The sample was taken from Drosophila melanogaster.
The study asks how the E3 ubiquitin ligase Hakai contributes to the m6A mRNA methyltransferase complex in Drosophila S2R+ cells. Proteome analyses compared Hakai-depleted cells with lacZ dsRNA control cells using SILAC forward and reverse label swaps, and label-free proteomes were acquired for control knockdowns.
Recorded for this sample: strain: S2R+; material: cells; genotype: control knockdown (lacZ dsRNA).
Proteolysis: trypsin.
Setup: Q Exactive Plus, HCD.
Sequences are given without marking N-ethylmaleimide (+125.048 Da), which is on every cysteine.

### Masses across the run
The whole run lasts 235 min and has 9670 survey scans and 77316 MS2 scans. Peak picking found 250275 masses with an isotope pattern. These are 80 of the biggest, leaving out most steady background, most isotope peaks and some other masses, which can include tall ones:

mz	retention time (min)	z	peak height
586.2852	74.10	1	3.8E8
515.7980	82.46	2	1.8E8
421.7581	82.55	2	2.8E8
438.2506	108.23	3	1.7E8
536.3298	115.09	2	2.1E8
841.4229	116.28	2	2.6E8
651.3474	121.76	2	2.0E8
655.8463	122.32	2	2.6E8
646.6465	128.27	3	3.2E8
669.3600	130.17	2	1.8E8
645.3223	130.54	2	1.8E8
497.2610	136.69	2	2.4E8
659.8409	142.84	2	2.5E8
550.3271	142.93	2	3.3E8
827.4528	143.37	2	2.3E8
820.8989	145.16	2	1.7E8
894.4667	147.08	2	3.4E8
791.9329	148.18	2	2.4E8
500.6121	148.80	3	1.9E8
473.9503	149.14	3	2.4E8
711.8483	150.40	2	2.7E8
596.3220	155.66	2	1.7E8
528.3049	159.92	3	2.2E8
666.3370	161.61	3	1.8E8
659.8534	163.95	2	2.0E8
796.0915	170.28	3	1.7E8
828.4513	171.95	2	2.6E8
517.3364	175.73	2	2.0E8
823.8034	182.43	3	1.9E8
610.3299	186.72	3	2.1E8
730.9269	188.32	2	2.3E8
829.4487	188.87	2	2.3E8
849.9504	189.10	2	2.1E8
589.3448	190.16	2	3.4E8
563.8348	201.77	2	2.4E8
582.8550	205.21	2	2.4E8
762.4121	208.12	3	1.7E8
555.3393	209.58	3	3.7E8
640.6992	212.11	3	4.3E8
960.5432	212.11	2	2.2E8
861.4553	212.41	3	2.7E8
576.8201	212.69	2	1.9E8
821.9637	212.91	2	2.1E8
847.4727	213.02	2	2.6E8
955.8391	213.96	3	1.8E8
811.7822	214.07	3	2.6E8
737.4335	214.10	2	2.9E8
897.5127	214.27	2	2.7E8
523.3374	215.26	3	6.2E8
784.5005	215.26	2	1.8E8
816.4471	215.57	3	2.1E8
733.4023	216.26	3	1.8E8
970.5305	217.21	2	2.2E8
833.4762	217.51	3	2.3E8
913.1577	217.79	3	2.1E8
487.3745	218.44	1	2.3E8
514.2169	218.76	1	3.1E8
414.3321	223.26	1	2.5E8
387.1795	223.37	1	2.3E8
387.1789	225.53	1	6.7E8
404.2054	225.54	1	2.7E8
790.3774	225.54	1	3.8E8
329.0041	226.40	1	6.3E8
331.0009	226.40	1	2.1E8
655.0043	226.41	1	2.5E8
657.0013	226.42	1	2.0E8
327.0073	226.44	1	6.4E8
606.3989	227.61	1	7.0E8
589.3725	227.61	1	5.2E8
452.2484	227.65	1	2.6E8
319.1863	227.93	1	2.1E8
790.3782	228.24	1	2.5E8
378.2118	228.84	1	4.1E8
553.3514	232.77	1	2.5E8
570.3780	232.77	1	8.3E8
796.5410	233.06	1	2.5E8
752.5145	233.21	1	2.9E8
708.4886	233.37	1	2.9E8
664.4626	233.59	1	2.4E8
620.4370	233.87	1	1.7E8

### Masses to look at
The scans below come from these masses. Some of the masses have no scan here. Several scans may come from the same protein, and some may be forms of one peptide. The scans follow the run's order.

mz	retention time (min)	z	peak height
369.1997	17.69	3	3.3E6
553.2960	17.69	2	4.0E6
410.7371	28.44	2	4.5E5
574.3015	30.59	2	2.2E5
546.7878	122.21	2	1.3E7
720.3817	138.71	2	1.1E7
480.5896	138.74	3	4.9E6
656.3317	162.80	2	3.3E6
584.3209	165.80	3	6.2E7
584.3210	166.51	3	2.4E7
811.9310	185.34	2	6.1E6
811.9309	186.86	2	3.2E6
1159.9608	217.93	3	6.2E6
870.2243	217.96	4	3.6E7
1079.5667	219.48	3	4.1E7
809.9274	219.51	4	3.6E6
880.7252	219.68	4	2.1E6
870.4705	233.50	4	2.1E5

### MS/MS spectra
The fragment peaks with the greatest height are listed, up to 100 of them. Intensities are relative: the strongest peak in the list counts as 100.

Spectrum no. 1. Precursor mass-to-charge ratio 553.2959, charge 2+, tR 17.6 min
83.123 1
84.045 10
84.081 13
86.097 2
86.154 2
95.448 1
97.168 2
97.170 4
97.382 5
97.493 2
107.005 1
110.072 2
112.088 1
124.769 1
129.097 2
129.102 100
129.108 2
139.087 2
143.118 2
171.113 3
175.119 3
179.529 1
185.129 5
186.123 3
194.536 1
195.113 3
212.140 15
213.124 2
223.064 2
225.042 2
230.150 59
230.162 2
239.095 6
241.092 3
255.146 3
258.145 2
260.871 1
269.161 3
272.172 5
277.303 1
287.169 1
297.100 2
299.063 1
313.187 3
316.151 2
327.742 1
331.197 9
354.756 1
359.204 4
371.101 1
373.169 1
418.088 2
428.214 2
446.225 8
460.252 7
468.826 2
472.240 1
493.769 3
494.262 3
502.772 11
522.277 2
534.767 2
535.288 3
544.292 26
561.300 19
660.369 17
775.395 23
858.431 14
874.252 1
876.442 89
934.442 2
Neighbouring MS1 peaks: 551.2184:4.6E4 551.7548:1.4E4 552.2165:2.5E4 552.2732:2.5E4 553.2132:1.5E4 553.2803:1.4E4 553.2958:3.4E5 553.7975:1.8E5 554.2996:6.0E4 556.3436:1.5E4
Peak assignments: 84.081 Imm-K-NH3, 112.088 Imm-R-NH3, 175.119 y1, 212.140 b2-H2O, 213.124 b2-NH3, 230.150 b2, 255.146 y2-NH3, 272.172 y2, 313.187 b3-H2O, 316.151 int TDV, 331.197 b3, 359.204 y3, 428.214 b4-H2O, 446.225 b4, 460.252 y4, 493.769 y9-H2O++, 494.262 y9-NH3++, 502.772 y9++, 544.292 parent-H2O++, 561.300 y5, 660.369 y6, 775.395 y7, 858.431 y8-H2O, 876.442 y8
First choice: TKTDVTTSPR
Match confidence: firm, 99%
Close rivals: none close
From: Hypoxia up-regulated protein 1 (Grp170, O46067)

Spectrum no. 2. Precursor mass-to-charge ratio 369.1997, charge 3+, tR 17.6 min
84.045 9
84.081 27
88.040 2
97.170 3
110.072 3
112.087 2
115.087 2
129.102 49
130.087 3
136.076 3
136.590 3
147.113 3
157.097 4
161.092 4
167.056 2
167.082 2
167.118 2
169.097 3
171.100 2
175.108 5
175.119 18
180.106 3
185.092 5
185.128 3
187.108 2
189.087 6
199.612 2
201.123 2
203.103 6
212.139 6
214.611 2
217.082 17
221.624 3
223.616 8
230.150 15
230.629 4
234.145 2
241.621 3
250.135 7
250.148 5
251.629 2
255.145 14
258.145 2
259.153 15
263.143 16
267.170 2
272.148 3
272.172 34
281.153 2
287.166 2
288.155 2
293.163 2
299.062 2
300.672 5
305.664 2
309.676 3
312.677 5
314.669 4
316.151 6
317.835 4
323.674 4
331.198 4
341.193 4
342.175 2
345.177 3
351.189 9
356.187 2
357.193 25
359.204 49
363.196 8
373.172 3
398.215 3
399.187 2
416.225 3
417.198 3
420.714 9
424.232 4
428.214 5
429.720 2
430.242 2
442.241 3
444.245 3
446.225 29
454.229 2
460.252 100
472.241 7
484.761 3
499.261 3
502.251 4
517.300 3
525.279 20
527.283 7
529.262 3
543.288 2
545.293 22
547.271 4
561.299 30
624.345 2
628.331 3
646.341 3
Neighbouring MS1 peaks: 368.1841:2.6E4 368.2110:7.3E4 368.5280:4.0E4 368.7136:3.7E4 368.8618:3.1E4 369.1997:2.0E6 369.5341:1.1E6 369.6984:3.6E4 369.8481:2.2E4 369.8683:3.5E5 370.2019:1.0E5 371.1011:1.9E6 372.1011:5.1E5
The same neutral mass as scan 1, at another charge and at about the same time. The peaks in common include scan 1's b2, b3, b4, y1, y2, y3, y4 and y5.
Peak assignments: 84.081 Imm-K-NH3, 88.040 Imm-D, 112.087 Imm-R-NH3, 136.590 y2++, 157.097 b3-H2O++, 161.092 int TS-CO, 167.082 int SP-H2O, 171.100 y3-H2O++, 175.108 int TT-CO, 175.119 y1, 180.106 y3++, 185.092 int SP, 189.087 int TS, 201.123 int VT, 203.103 int TT, 212.139 b2-H2O, 214.611 b4-H2O++, 217.082 int TD, 221.624 y4-H2O++, 223.616 b4++, 230.150 b2, 230.629 y4++, 255.145 y2-NH3, 272.148 y5-H2O++, 272.172 y2, 281.153 y5++, 314.669 b6-H2O++, 316.151 int TDV, 323.674 b6++, 331.198 b3, 341.193 y3-H2O, 342.175 y3-NH3, 345.177 int KTD, 359.204 y3, 363.196 parent-H2O+++, 417.198 int TDVT, 428.214 b4-H2O, 429.720 y8-H2O++, 442.241 y4-H2O, 444.245 int KTDV, 446.225 b4, 460.252 y4, 517.300 a5, 527.283 b5-H2O, 543.288 y5-H2O, 545.293 b5, 561.299 y5, 628.331 b6-H2O, 646.341 b6
First choice: TKTDVTTSPR
Match confidence: firm, 98%
Close rivals: none close
From: Hypoxia up-regulated protein 1 (Grp170, O46067)

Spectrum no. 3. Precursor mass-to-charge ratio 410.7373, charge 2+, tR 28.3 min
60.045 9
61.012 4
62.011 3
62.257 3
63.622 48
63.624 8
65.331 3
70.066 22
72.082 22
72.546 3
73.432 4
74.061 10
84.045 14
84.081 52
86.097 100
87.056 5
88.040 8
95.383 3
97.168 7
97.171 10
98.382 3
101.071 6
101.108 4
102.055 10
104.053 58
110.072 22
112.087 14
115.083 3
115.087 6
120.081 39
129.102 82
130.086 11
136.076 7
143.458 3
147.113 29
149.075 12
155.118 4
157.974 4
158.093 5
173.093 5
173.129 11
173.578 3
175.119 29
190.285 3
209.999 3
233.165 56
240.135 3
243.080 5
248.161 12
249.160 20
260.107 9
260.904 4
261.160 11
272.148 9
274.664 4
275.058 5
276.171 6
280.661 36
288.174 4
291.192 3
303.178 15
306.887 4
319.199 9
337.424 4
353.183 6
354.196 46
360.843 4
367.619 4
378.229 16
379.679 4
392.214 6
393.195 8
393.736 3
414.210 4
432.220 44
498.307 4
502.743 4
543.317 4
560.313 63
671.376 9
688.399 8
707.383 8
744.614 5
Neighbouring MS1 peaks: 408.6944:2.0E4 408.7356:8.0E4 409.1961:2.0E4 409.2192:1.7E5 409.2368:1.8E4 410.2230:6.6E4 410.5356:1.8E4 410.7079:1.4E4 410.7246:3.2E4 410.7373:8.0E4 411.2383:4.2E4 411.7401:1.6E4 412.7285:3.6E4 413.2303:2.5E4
Peak assignments: 84.045 Imm-E-H2O, 84.081 Imm-K-NH3, 86.097 Imm-L/I, 101.108 Imm-K, 102.055 Imm-E, 112.087 Imm-R-NH3, 120.081 Imm-F, 158.093 y1-NH3, 175.119 y1, 233.165 a2, 261.160 b2, 272.148 y5-NH3++, 280.661 y5++, 303.178 y3, 354.196 y6++, 414.210 y4-H2O, 432.220 y4, 560.313 y5, 707.383 y6
First choice: LFKEAGR
Match confidence: fair, 70%
Close rivals: none close
From: Hypoxia up-regulated protein 1 (Grp170, O46067), if the peptide is right

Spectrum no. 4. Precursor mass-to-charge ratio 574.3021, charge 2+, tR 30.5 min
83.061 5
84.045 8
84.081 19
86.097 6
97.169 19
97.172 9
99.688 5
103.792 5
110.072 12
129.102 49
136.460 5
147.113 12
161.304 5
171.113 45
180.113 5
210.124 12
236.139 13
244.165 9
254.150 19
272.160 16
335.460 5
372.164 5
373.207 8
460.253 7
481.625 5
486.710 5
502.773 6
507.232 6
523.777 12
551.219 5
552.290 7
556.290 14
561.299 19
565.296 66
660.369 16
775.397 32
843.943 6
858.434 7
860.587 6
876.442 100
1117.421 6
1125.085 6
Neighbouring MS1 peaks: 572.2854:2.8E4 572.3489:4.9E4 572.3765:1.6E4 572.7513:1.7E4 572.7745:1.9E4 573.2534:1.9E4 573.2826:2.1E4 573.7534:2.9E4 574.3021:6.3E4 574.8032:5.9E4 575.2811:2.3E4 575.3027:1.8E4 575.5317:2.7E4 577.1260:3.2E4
Against scan 2, the neutral mass is about 42.01 Da heavier. Recurring here: scan 2's y4 and y5. Moved by the same mass: that scan's b2 to 272.160, b3 to 373.207.
Peak assignments: 84.081 Imm-K-NH3, 244.165 a2, 254.150 b2-H2O, 272.160 b2, 373.207 b3, 460.253 y4, 502.773 y9++, 561.299 y5, 565.296 parent-H2O++, 660.369 y6, 775.397 y7, 858.434 b8-H2O, 876.442 b8
First choice: (ac)-TKTDVTTSPR
Match confidence: fair, 80%
Close rivals: none close
From: Hypoxia up-regulated protein 1 (Grp170, O46067), if the peptide is right

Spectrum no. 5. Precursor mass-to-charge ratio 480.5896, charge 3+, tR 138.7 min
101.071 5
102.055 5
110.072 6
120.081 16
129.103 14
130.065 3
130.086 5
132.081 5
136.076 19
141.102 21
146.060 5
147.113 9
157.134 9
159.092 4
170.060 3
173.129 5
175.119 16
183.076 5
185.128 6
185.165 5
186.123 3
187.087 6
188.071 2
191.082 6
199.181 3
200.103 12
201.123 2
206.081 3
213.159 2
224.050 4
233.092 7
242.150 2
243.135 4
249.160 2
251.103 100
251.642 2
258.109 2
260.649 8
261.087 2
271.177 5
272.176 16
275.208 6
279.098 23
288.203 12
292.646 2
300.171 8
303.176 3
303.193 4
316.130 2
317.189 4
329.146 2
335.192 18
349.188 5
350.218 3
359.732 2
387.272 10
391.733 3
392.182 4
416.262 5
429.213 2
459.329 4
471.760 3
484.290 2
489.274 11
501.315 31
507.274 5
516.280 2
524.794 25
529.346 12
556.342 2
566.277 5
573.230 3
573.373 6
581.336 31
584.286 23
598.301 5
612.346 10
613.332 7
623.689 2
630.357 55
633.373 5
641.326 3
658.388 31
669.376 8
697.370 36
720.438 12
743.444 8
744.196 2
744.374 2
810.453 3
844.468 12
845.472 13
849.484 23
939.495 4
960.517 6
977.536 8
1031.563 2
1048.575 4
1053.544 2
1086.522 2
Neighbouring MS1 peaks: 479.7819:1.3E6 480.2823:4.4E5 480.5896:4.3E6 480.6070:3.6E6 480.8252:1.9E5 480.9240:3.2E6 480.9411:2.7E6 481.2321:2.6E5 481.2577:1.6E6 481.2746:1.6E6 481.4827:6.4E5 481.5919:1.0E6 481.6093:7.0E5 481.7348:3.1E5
Peak assignments: 101.071 Imm-Q, 102.055 Imm-E, 120.081 Imm-F, 129.103 y1-H2O, 130.086 y1-NH3, 136.076 Imm-Y, 147.113 y1, 251.103 a2, 261.087 b2-H2O, 275.208 y2, 279.098 b2, 329.146 int AQE, 392.182 b3, 459.329 y4, 489.274 y8++, 516.280 y9-NH3++, 524.794 y9++, 556.342 y5-NH3, 573.373 y5, 581.336 y10++, 720.438 y6, 849.484 y7, 960.517 y8-NH3, 977.536 y8, 1048.575 y9
First choice: DYLAQEFNALKK
Match confidence: firm, 99%
Close rivals: none close
From: Hypoxia up-regulated protein 1 (Grp170, O46067)
Probably co-isolated: VLHSM(ox)LLENVLR (3+), giving 175.119 y1, 213.159 b2, 288.203 y2, 350.218 b3, 387.272 y3, 501.315 y4, 584.286 b5, 630.357 y5, 697.370 b6, 743.444 y6, 810.453 b7, 939.495 b8, 1053.544 b9

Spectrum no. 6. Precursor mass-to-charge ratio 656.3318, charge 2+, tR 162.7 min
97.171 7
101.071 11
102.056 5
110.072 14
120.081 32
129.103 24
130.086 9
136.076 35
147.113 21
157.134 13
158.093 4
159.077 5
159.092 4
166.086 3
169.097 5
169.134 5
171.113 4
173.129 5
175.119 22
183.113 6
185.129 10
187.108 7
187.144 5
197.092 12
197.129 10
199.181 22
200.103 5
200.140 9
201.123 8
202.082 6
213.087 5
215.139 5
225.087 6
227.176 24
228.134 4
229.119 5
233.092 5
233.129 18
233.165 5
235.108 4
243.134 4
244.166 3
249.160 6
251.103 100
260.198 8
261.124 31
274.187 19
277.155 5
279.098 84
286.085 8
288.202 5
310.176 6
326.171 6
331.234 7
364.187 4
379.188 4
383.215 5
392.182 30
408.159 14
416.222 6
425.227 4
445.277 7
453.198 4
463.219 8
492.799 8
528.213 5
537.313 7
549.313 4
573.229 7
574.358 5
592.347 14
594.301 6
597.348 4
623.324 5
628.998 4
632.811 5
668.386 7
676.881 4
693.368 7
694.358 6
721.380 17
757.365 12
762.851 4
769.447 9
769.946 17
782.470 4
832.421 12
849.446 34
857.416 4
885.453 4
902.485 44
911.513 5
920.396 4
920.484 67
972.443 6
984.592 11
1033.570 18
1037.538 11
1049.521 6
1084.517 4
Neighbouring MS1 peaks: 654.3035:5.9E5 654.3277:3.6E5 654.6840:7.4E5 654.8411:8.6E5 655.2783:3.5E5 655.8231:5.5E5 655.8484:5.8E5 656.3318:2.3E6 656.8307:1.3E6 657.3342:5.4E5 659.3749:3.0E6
Relative to scan 5, the neutral mass is about 128.10 Da lighter. Shared peaks include that scan's b2, b3 and y1. Moved by the same mass, divided by the ion's charge: scan 5's y4 to 331.234 (y3 here), y5 to 445.277 (y4 here), y6 to 592.347 (y5 here), y8 to 849.446 (y7 here), y8++ to 425.227 (y7++ here).
Peak assignments: 101.071 Imm-Q, 102.056 Imm-E, 120.081 Imm-F, 129.103 y1-H2O, 130.086 y1-NH3, 136.076 Imm-Y, 147.113 y1, 157.134 int LA-CO, 185.129 int LA, 200.103 int AQ, 249.160 int YL-CO, 251.103 a2, 260.198 y2, 277.155 int YL, 279.098 b2, 331.234 y3, 364.187 a3, 392.182 b3, 416.222 y7-H2O++, 425.227 y7++, 445.277 y4, 463.219 b4, 592.347 y5, 832.421 y7-NH3, 849.446 y7, 920.484 y8, 1033.570 y9
First choice: DYLAQEFNALK
Match confidence: firm, 99%
Close rivals: none close
From: Hypoxia up-regulated protein 1 (Grp170, O46067)

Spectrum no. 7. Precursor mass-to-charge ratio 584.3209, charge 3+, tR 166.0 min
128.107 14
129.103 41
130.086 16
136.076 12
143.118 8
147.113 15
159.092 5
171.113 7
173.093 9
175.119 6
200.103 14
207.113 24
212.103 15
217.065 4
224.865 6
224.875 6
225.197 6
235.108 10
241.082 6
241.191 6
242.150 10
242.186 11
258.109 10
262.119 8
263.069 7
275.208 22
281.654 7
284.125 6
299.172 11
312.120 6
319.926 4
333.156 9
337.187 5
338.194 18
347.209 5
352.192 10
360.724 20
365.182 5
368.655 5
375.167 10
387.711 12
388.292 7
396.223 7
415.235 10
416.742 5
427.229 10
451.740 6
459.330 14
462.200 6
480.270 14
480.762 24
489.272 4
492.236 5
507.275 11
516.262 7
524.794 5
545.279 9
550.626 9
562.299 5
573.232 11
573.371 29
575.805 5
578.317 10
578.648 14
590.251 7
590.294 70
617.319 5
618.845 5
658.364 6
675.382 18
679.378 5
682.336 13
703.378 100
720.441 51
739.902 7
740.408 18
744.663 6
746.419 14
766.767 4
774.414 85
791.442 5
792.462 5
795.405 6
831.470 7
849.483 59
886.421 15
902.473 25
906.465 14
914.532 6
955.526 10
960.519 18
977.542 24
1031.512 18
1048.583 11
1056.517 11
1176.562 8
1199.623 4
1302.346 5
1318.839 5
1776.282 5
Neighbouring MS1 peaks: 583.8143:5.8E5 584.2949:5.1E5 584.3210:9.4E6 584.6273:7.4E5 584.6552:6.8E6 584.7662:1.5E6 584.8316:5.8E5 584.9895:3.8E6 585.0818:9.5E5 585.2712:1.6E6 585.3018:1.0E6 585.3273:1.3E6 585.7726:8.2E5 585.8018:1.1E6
Against scan 5, the neutral mass is about 311.19 Da heavier. Shared peaks include that scan's y4, y5, y6, y7, y8, y8++, y9 and y9++. Shifted by that mass: scan 5's b2 to 590.294 (b4 here), b3 to 703.378 (b5 here).
Peak assignments: 128.107 a1, 129.103 y1-H2O, 130.086 y1-NH3, 136.076 Imm-Y, 147.113 y1, 200.103 int AQ, 242.186 int LK, 258.109 int QE, 262.119 int FN, 275.208 y2, 299.172 int NAL, 333.156 int FNA, 352.192 b5++, 360.724 y6++, 387.711 b6++, 388.292 y3, 427.229 b3, 451.740 b7++, 459.330 y4, 462.200 int EFNA, 480.270 y8-H2O++, 480.762 y8-NH3++, 489.272 y8++, 516.262 b8++, 524.794 y9++, 562.299 a4, 573.371 y5, 578.317 parent-H2O+++, 578.648 parent-NH3+++, 590.294 b4, 675.382 a5, 682.336 b11++, 703.378 b5, 720.441 y6, 746.419 a6, 774.414 b6, 831.470 y7-H2O, 849.483 y7, 902.473 b7, 960.519 y8-NH3, 977.542 y8, 1031.512 b8, 1048.583 y9
First choice: (ac)-LRDYLAQEFNALKK
Match confidence: fair, 70%
Close rivals: none close
From: Hypoxia up-regulated protein 1 (Grp170, O46067), if the peptide is right

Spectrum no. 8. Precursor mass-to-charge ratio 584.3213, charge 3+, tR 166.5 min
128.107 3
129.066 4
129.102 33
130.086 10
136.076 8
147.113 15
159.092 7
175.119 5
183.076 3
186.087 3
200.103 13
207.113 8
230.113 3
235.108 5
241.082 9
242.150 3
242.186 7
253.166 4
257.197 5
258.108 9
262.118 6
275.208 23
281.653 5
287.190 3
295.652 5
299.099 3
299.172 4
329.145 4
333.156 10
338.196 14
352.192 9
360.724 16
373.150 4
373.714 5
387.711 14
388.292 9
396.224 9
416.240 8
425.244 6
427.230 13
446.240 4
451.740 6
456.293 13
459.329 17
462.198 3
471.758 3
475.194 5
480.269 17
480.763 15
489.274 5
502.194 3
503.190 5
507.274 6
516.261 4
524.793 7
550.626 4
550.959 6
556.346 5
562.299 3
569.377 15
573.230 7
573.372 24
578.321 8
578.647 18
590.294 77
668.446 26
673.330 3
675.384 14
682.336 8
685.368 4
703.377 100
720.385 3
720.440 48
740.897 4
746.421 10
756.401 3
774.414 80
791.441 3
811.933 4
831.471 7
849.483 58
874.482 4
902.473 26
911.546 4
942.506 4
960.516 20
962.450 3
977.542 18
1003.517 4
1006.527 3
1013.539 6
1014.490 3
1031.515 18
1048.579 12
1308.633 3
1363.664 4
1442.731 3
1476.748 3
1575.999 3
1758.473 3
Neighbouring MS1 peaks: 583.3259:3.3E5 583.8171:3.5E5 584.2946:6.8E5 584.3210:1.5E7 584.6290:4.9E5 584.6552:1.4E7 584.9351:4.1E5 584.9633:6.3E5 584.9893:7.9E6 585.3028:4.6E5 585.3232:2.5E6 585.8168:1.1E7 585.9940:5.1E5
Against scan 5, this peptide measures about 311.20 Da heavier. Shared peaks include that scan's y4, y5, y6, y7, y8, y8++, y9 and y9++. Shifted by that mass: scan 5's b2 to 590.294 (b4 here), b3 to 703.377 (b5 here).
Peak assignments: 128.107 a1, 129.102 y1-H2O, 130.086 y1-NH3, 136.076 Imm-Y, 147.113 y1, 186.087 int NA, 200.103 int AQ, 230.113 int QE-CO, 242.186 int LK, 257.197 y2-H2O, 258.108 int QE, 262.118 int FN, 275.208 y2, 287.190 y5++, 295.652 b4++, 299.172 int NAL, 329.145 int AQE, 333.156 int FNA, 352.192 b5++, 360.724 y6++, 387.711 b6++, 388.292 y3, 416.240 y7-H2O++, 425.244 y7++, 427.230 b3, 446.240 int FNAL, 451.740 b7++, 459.329 y4, 462.198 int EFNA, 480.269 y8-H2O++, 480.763 y8-NH3++, 489.274 y8++, 516.261 b8++, 524.793 y9++, 556.346 y5-NH3, 562.299 a4, 573.372 y5, 578.321 parent-H2O+++, 578.647 parent-NH3+++, 590.294 b4, 673.330 b11-H2O++, 675.384 a5, 682.336 b11++, 685.368 b5-H2O, 703.377 b5, 720.385 y12++, 720.440 y6, 746.421 a6, 756.401 b6-H2O, 774.414 b6, 831.471 y7-H2O, 849.483 y7, 874.482 a7, 902.473 b7, 960.516 y8-NH3, 977.542 y8, 1003.517 a8, 1014.490 b8-NH3, 1031.515 b8, 1048.579 y9, 1363.664 b11, 1476.748 b12
First choice: (ac)-LRDYLAQEFNALKK
Match confidence: fair, 80%
Close rivals: none close
From: Hypoxia up-regulated protein 1 (Grp170, O46067), if the peptide is right

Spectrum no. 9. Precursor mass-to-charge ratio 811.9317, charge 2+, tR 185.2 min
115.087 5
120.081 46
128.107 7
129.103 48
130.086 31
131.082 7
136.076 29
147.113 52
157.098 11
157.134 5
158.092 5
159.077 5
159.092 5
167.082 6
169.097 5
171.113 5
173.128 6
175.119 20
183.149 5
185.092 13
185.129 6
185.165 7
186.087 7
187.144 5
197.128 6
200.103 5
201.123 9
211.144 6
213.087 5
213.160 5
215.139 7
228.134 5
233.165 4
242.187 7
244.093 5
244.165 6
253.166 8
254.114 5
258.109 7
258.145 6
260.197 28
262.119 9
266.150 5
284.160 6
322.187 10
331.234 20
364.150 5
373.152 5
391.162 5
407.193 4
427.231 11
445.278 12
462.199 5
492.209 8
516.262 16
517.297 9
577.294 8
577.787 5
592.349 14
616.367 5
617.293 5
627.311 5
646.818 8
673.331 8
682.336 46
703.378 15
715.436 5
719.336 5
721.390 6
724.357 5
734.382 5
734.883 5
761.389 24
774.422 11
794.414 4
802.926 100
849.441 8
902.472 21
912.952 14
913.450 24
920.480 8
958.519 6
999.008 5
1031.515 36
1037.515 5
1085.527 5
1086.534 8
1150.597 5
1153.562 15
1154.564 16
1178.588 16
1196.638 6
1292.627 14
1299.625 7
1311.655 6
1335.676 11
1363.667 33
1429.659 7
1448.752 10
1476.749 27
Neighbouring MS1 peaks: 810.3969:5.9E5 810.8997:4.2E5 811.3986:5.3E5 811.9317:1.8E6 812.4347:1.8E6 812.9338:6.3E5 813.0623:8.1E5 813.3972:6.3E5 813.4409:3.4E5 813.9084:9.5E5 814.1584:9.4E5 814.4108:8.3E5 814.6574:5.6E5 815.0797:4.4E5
Against scan 6, this peptide measures about 311.20 Da heavier. The peaks in common include that scan's y1, y2, y3, y4, y5, y7 and y8. Shifted by that mass: that scan's b3 to 703.378 (b5 here), b4 to 774.422 (b6 here).
Peak assignments: 120.081 Imm-F, 128.107 a1, 129.103 y1-H2O, 130.086 y1-NH3, 136.076 Imm-Y, 147.113 y1, 157.134 int LA-CO, 158.092 int NA-CO, 185.129 int LA, 186.087 int NA, 200.103 int AQ, 242.187 y2-H2O, 258.109 int QE, 260.197 y2, 262.119 int FN, 331.234 y3, 373.152 int EFN-H2O, 391.162 int EFN, 427.231 b3, 445.278 y4, 462.199 int EFNA, 516.262 b8++, 592.349 y5, 646.818 b10++, 673.331 b11-H2O++, 682.336 b11++, 703.378 b5, 721.390 y6, 734.382 y12++, 734.883 y12++ 13C, 774.422 b6, 802.926 parent-H2O++, 849.441 y7, 902.472 b7, 920.480 y8, 1031.515 b8, 1150.597 a9, 1178.588 b9, 1196.638 y10, 1292.627 b10, 1311.655 y11, 1335.676 a11, 1363.667 b11, 1448.752 a12, 1476.749 b12
First choice: (ac)-LRDYLAQEFNALK
Match confidence: tentative, 60%
Close rivals: none close
From: Hypoxia up-regulated protein 1 (Grp170, O46067), if the peptide is right

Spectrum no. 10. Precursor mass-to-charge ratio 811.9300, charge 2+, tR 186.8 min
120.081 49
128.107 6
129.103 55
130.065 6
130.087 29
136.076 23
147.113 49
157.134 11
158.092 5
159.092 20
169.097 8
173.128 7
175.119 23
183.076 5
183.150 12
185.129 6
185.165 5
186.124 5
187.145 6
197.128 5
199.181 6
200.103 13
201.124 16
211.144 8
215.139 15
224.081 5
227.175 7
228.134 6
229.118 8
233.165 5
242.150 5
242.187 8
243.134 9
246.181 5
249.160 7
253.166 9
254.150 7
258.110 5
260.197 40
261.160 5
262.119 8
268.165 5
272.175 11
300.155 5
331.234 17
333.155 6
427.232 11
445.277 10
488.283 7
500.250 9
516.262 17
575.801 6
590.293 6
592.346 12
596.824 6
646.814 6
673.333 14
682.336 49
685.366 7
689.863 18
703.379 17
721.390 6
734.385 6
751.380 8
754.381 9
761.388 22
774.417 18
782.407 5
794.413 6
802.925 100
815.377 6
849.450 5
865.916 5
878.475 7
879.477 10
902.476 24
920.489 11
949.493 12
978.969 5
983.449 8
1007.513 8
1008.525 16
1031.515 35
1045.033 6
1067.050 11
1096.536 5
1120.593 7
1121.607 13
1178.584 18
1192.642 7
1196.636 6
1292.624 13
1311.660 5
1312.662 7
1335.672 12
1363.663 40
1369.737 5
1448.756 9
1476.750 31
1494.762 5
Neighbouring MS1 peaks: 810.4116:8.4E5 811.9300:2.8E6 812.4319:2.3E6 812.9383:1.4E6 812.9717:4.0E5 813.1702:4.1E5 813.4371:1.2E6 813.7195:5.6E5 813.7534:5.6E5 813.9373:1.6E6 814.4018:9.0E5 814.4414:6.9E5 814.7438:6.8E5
Relative to scan 6, this peptide measures about 311.20 Da heavier. Shared peaks include that scan's y1, y2, y3, y4, y5, y7 and y8. Moved by the same mass: scan 6's b2 to 590.293 (b4 here), b3 to 703.379 (b5 here), b4 to 774.417 (b6 here).
Peak assignments: 120.081 Imm-F, 128.107 a1, 129.103 y1-H2O, 130.087 y1-NH3, 136.076 Imm-Y, 147.113 y1, 157.134 int LA-CO, 185.129 int LA, 200.103 int AQ, 242.187 y2-H2O, 258.110 int QE, 260.197 y2, 262.119 int FN, 331.234 y3, 333.155 int FNA, 427.232 b3, 445.277 y4, 516.262 b8++, 590.293 b4, 592.346 y5, 646.814 b10++, 673.333 b11-H2O++, 682.336 b11++, 685.366 b5-H2O, 703.379 b5, 721.390 y6, 734.385 y12++, 774.417 b6, 802.925 parent-H2O++, 849.450 y7, 902.476 b7, 920.489 y8, 1031.515 b8, 1178.584 b9, 1196.636 y10, 1292.624 b10, 1311.660 y11, 1312.662 y11 13C, 1335.672 a11, 1363.663 b11, 1448.756 a12, 1476.750 b12
First choice: (ac)-LRDYLAQEFNALK
Match confidence: tentative, 55%
Close rivals: none close
From: Hypoxia up-regulated protein 1 (Grp170, O46067), if the peptide is right

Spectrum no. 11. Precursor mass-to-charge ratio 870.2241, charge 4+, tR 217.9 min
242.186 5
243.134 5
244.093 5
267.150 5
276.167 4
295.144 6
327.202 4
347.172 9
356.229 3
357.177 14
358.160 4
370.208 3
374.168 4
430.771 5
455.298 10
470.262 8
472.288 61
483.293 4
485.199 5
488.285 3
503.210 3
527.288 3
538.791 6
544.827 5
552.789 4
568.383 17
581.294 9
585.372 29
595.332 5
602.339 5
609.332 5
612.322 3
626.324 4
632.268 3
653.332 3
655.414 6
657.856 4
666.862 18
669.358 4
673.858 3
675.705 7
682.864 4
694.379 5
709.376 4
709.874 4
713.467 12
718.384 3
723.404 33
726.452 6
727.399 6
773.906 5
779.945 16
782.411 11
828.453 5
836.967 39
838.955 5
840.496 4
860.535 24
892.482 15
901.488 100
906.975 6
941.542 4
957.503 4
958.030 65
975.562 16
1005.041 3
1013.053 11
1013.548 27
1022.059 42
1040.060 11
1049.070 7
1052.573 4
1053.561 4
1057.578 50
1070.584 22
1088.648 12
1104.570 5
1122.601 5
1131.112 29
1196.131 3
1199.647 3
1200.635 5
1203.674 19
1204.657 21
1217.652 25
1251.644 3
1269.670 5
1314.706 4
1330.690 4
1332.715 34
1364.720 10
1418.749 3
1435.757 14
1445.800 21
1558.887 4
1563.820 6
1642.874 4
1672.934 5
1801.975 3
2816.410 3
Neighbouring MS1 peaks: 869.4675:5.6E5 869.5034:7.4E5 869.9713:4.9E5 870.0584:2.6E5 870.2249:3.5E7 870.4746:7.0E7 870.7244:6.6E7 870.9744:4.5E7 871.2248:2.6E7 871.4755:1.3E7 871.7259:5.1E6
Peak assignments: 242.186 b2, 243.134 int IE, 244.093 int EN, 267.150 int FF-CO, 276.167 y2, 295.144 int FF, 327.202 int NVL, 347.172 int FAQ, 356.229 b3, 357.177 int IEN, 358.160 int IED, 374.168 int SANT, 430.771 y7++, 455.298 b4, 470.262 int IENL, 472.288 y4, 488.285 y8++, 527.288 b10-NH3++, 544.827 y9++, 568.383 b5, 585.372 y5, 602.339 y10++, 609.332 b11++, 655.414 b6, 657.856 y11-H2O++, 666.862 y11++, 673.858 b12-H2O++, 682.864 b12++, 709.376 b13-H2O++, 709.874 b13-NH3++, 713.467 y6, 718.384 b13++, 723.404 y12++, 726.452 b7, 773.906 b14-NH3++, 779.945 y13++, 782.411 b14++, 828.453 y14-NH3++, 836.967 y14++, 838.955 b15++, 840.496 b8, 860.535 y7, 892.482 y15-H2O++, 901.488 y15++, 941.542 b9, 958.030 y16++, 975.562 y8, 1013.053 y17-H2O++, 1013.548 y17-NH3++, 1022.059 y17++, 1049.070 y18-NH3++, 1052.573 b10-H2O, 1053.561 b10-NH3, 1057.578 y18++, 1070.584 b10, 1088.648 y9, 1122.601 y19-NH3++, 1131.112 y19++, 1196.131 y20-NH3++, 1199.647 b11-H2O, 1200.635 b11-NH3, 1203.674 y10, 1204.657 y20++, 1217.652 b11, 1314.706 y11-H2O, 1332.715 y11, 1364.720 b12, 1435.757 b13, 1445.800 y12, 1558.887 y13, 1563.820 b14, 1672.934 y14, 1801.975 y15
First choice: LKNVLSANTEFFAQIENLIEDIDFKLPVTR
Match confidence: firm, 99%
Close rivals: none close
From: Hypoxia up-regulated protein 1 (Grp170, O46067)

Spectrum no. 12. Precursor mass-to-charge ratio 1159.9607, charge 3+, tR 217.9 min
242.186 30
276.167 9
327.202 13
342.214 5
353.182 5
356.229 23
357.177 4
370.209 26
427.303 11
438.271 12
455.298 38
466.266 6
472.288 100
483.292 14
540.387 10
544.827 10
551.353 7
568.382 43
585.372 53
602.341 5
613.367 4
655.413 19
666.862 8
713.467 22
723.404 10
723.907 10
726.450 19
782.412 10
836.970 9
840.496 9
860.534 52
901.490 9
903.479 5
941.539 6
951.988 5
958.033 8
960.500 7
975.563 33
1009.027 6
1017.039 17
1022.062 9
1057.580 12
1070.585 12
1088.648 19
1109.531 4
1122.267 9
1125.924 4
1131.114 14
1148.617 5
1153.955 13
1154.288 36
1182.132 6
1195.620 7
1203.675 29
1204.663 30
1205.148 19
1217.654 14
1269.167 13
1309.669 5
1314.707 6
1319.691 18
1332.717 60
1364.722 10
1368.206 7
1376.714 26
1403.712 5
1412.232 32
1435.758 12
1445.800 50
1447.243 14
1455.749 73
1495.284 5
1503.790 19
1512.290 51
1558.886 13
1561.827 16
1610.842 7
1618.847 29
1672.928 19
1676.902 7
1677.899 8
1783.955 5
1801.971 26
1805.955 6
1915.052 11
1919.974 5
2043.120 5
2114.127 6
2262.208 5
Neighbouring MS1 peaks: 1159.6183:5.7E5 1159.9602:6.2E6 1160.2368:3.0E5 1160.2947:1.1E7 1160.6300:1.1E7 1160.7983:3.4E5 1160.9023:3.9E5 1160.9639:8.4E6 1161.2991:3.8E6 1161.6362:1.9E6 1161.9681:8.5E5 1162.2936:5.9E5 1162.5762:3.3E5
Same neutral mass as scan 11, at another charge and at about the same time. Shared peaks include that scan's y14, y14++, y15, y15++, y16++, y17++, y18++ and y19++.
Peak assignments: 242.186 b2, 276.167 y2, 327.202 int NVL, 342.214 int KNV, 356.229 b3, 357.177 int IEN, 427.303 a4, 438.271 b4-NH3, 455.298 b4, 472.288 y4, 540.387 a5, 544.827 y9++, 551.353 b5-NH3, 568.382 b5, 585.372 y5, 602.341 y10++, 655.413 b6, 666.862 y11++, 713.467 y6, 723.404 y12++, 723.907 y12++ 13C, 726.450 b7, 782.412 b14++, 836.970 y14++, 840.496 b8, 860.534 y7, 901.490 y15++, 903.479 b16++, 941.539 b9, 951.988 b17-NH3++, 958.033 y16++, 960.500 b17++, 975.563 y8, 1017.039 b18++, 1022.062 y17++, 1057.580 y18++, 1070.585 b10, 1088.648 y9, 1122.267 y29+++, 1131.114 y19++, 1153.955 parent-H2O+++, 1154.288 parent-NH3+++, 1195.620 b21++, 1203.675 y10, 1217.654 b11, 1269.167 y21++, 1309.669 b23++, 1314.707 y11-H2O, 1319.691 y22++, 1332.717 y11, 1364.722 b12, 1368.206 y23-NH3++, 1376.714 y23++, 1403.712 y24-NH3++, 1412.232 y24++, 1435.758 b13, 1445.800 y12, 1447.243 b25++, 1455.749 y25++, 1495.284 b26-NH3++, 1503.790 b26++, 1512.290 y26++, 1558.886 y13, 1561.827 y27++, 1618.847 y28++, 1672.928 y14, 1676.902 b15, 1677.899 b15 13C, 1783.955 y15-H2O, 1801.971 y15, 1805.955 b16, 1915.052 y16, 1919.974 b17, 2043.120 y17
First choice: LKNVLSANTEFFAQIENLIEDIDFKLPVTR
Match confidence: firm, 99%
Close rivals: none close
From: Hypoxia up-regulated protein 1 (Grp170, O46067)

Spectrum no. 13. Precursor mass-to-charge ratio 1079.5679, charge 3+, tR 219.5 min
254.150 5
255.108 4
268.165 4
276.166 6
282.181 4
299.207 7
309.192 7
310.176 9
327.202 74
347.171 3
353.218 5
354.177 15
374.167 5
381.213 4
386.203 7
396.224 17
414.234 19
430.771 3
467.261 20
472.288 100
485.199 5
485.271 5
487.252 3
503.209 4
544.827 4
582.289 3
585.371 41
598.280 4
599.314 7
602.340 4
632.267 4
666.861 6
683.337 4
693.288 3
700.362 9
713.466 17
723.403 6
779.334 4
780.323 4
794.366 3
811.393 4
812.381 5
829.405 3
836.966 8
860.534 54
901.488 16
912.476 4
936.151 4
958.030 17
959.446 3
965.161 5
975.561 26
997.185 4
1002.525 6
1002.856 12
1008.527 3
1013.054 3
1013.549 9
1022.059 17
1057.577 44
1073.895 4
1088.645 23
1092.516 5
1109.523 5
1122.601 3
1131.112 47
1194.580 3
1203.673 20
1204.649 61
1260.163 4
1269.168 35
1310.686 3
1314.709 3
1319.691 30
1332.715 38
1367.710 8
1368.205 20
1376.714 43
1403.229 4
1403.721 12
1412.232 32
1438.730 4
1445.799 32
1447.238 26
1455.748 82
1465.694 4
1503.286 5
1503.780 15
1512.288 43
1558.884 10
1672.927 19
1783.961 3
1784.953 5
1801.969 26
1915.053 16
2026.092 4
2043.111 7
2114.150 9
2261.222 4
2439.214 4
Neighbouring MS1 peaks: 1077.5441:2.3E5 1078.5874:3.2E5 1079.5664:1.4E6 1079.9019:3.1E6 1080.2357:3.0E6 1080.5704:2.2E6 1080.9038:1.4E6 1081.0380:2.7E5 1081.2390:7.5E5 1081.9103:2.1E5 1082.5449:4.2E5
Against scan 12, this peptide measures about 241.18 Da lighter. Shared peaks include that scan's y18++, y19++, y21++, y22++, y23++, y24++, y25++ and y26++. Shifted by that mass: that scan's b5 to 327.202 (b3 here), b6 to 414.234 (b4 here), b7 to 485.271 (b5 here), b8 to 599.314 (b6 here), b9 to 700.362 (b7 here).
Peak assignments: 276.166 y2, 299.207 a3, 309.192 b3-H2O, 310.176 b3-NH3, 327.202 b3, 347.171 int FAQ, 374.167 int SANT, 386.203 int LSAN, 396.224 b4-H2O, 414.234 b4, 430.771 y7++, 467.261 b5-H2O, 472.288 y4, 485.271 b5, 544.827 y9++, 582.289 b6-NH3, 585.371 y5, 599.314 b6, 602.340 y10++, 666.861 y11++, 683.337 b7-NH3, 700.362 b7, 713.466 y6, 723.403 y12++, 811.393 b8-H2O, 812.381 b8-NH3, 829.405 b8, 836.966 y14++, 860.534 y7, 901.488 y15++, 958.030 y16++, 959.446 b9-NH3, 975.561 y8, 1008.527 y26+++, 1013.054 y17-H2O++, 1013.549 y17-NH3++, 1022.059 y17++, 1057.577 y18++, 1073.895 parent-NH3+++, 1088.645 y9, 1122.601 y19-NH3++, 1131.112 y19++, 1194.580 b11, 1203.673 y10, 1204.649 y20++, 1260.163 y21-H2O++, 1269.168 y21++, 1310.686 y22-H2O++, 1314.709 y11-H2O, 1319.691 y22++, 1332.715 y11, 1367.710 y23-H2O++, 1368.205 y23-NH3++, 1376.714 y23++, 1403.229 y24-H2O++, 1403.721 y24-NH3++, 1412.232 y24++, 1445.799 y12, 1447.238 y25-NH3++, 1455.748 y25++, 1503.286 y26-H2O++, 1503.780 y26-NH3++, 1512.288 y26++, 1558.884 y13, 1672.927 y14, 1783.961 y15-H2O, 1784.953 y15-NH3, 1801.969 y15, 1915.053 y16, 2026.092 y17-NH3, 2043.111 y17, 2114.150 y18, 2261.222 y19
First choice: NVLSANTEFFAQIENLIEDIDFKLPVTR
Match confidence: firm, 99%
Close rivals: none close
From: Hypoxia up-regulated protein 1 (Grp170, O46067)

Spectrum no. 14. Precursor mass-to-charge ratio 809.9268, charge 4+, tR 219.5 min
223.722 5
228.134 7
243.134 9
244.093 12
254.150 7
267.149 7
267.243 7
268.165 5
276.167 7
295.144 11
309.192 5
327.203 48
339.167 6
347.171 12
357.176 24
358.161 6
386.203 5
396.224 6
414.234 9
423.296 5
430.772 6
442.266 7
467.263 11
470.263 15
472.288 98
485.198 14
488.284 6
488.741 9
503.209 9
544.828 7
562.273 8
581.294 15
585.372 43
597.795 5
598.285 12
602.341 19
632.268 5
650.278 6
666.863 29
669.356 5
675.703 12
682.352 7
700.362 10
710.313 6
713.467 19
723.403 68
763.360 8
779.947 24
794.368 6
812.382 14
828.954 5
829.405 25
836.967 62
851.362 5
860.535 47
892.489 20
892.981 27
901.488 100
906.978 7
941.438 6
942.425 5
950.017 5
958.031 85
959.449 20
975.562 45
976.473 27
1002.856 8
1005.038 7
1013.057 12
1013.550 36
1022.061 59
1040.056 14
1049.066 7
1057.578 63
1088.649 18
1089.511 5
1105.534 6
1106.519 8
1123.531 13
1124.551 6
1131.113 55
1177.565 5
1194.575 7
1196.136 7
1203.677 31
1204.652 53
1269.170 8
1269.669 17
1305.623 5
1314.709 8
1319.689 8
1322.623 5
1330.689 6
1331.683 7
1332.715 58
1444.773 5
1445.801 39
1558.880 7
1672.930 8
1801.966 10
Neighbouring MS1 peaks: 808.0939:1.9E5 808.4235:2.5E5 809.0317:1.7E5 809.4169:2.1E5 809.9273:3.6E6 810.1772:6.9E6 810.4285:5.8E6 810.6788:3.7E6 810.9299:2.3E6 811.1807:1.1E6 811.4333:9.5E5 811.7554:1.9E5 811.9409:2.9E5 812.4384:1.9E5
The same neutral mass as scan 13, at another charge and at about the same time. The peaks in common include that scan's y15++, y16++, y17++, y18++, y19++, y20++, y21++ and y22++.
Peak assignments: 228.134 y4-NH3++, 243.134 int IE, 244.093 int EN, 267.149 int FF-CO, 276.167 y2, 295.144 int FF, 309.192 b3-H2O, 327.203 b3, 339.167 int IEN-H2O, 347.171 int FAQ, 357.176 int IEN, 358.161 int IED, 386.203 int LSAN, 396.224 b4-H2O, 414.234 b4, 430.772 y7++, 467.263 b5-H2O, 470.263 int IENL, 472.288 y4, 488.284 y8++, 544.828 y9++, 585.372 y5, 602.341 y10++, 666.863 y11++, 682.352 b7-H2O, 700.362 b7, 713.467 y6, 723.403 y12++, 779.947 y13++, 812.382 b8-NH3, 829.405 b8, 836.967 y14++, 860.535 y7, 892.489 y15-H2O++, 892.981 y15-NH3++, 901.488 y15++, 958.031 y16++, 959.449 b9-NH3, 975.562 y8, 976.473 b9, 1013.057 y17-H2O++, 1013.550 y17-NH3++, 1022.061 y17++, 1049.066 y18-NH3++, 1057.578 y18++, 1088.649 y9, 1105.534 b10-H2O, 1106.519 b10-NH3, 1131.113 y19++, 1194.575 b11, 1196.136 y20-NH3++, 1203.677 y10, 1204.652 y20++, 1269.170 y21++, 1269.669 y21++ 13C, 1305.623 b12-NH3, 1314.709 y11-H2O, 1319.689 y22++, 1332.715 y11, 1445.801 y12, 1558.880 y13, 1672.930 y14, 1801.966 y15
First choice: NVLSANTEFFAQIENLIEDIDFKLPVTR
Match confidence: firm, 99%
Close rivals: none close
From: Hypoxia up-regulated protein 1 (Grp170, O46067)

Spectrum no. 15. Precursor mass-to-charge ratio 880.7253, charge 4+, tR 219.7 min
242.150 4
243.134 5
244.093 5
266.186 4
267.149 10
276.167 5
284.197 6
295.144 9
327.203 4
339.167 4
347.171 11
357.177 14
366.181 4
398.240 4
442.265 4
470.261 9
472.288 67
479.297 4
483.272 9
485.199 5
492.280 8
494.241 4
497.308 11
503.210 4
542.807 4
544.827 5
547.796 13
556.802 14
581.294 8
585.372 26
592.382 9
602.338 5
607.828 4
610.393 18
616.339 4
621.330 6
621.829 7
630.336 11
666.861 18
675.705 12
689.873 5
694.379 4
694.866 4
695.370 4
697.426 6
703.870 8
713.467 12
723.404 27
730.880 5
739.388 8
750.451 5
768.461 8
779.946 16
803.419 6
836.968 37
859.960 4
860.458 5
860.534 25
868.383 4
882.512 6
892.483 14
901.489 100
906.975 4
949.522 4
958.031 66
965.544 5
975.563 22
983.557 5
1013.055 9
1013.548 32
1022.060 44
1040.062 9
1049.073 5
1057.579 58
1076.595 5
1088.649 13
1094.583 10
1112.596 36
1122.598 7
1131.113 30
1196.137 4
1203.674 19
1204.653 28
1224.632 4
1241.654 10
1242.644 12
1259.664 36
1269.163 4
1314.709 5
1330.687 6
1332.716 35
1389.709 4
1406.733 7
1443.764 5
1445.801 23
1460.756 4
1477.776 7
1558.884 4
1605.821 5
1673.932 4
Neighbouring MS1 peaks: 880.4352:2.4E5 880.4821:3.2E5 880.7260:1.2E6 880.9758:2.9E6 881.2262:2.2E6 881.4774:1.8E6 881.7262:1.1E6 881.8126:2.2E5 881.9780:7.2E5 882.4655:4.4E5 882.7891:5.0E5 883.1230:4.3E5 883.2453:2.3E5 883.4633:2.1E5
Peak assignments: no ion series assigned
First choice: unidentified

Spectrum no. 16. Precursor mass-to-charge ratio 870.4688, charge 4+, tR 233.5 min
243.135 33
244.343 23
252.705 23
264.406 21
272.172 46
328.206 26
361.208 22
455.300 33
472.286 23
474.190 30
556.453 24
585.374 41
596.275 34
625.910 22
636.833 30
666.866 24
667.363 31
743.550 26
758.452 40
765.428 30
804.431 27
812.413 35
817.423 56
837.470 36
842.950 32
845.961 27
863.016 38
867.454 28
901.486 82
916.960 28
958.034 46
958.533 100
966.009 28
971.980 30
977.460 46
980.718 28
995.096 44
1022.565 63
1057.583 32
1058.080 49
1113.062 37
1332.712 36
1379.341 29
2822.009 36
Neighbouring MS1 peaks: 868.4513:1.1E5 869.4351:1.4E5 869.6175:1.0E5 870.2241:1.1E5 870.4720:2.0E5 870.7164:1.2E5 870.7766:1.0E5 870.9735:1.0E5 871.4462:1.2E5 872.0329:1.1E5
Relative to scan 11, this peptide measures about 0.98 Da heavier. The peaks in common include scan 11's b4, y4, y5, y11, y11++, y15++ and y16++. Shifted by that mass, divided by the ion's charge: scan 11's y17++ to 1022.565, y18++ to 1058.080.
Peak assignments: 328.206 b6++, 455.300 b4, 472.286 y4, 585.374 y5, 666.866 y11++, 667.363 y11++ 13C, 901.486 y15++, 958.034 y16++, 958.533 y8-NH3, 1022.565 y17++, 1058.080 y18++, 1332.712 y11
First choice: LKNVLSANTEFFAQ(deam)IENLIEDIDFKLPVTR
Match confidence: tentative, 50%
Close rivals: LKNVLSANTEFFAQIEN(deam)LIEDIDFKLPVTR (speculative, 25%); LKNVLSAN(deam)TEFFAQIENLIEDIDFKLPVTR (speculative, 5%); LKNVLSANTEFFAQIENLIEDIDFKLPVTR as its M+1 isotope (speculative, 5%)
From: Hypoxia up-regulated protein 1 (Grp170, O46067)

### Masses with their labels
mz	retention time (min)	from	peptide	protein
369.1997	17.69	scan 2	TKTDVTTSPR	Grp170
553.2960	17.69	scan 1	TKTDVTTSPR	Grp170
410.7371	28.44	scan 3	LFKEAGR (uncertain)	Grp170, if the peptide is right
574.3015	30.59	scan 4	(ac)-TKTDVTTSPR (uncertain)	Grp170, if the peptide is right
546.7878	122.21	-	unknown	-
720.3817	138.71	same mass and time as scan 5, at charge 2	DYLAQEFNALKK	Grp170
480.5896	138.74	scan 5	DYLAQEFNALKK	Grp170
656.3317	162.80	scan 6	DYLAQEFNALK	Grp170
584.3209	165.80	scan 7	(ac)-LRDYLAQEFNALKK (uncertain)	Grp170, if the peptide is right
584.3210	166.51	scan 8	(ac)-LRDYLAQEFNALKK (uncertain)	Grp170, if the peptide is right
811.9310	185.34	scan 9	(ac)-LRDYLAQEFNALK (uncertain)	Grp170, if the peptide is right
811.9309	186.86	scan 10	(ac)-LRDYLAQEFNALK (uncertain)	Grp170, if the peptide is right
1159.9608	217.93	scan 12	LKNVLSANTEFFAQIENLIEDIDFKLPVTR	Grp170
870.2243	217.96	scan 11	LKNVLSANTEFFAQIENLIEDIDFKLPVTR	Grp170
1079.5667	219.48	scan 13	NVLSANTEFFAQIENLIEDIDFKLPVTR	Grp170
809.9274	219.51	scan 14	NVLSANTEFFAQIENLIEDIDFKLPVTR	Grp170
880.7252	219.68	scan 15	unknown	-
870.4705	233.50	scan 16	LKNVLSANTEFFAQ(deam)IENLIEDIDFKLPVTR (modification uncertain)	Grp170

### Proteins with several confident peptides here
- Scans 1, 2, 5, 6, 11, 12, 13, 14 and 16: 5 peptides of Hypoxia up-regulated protein 1 (Grp170, O46067). These scans cover residues 269-290 and 302-331 of its 923 residues. Scans 3, 4, 7, 8, 9 and 10 may belong here too.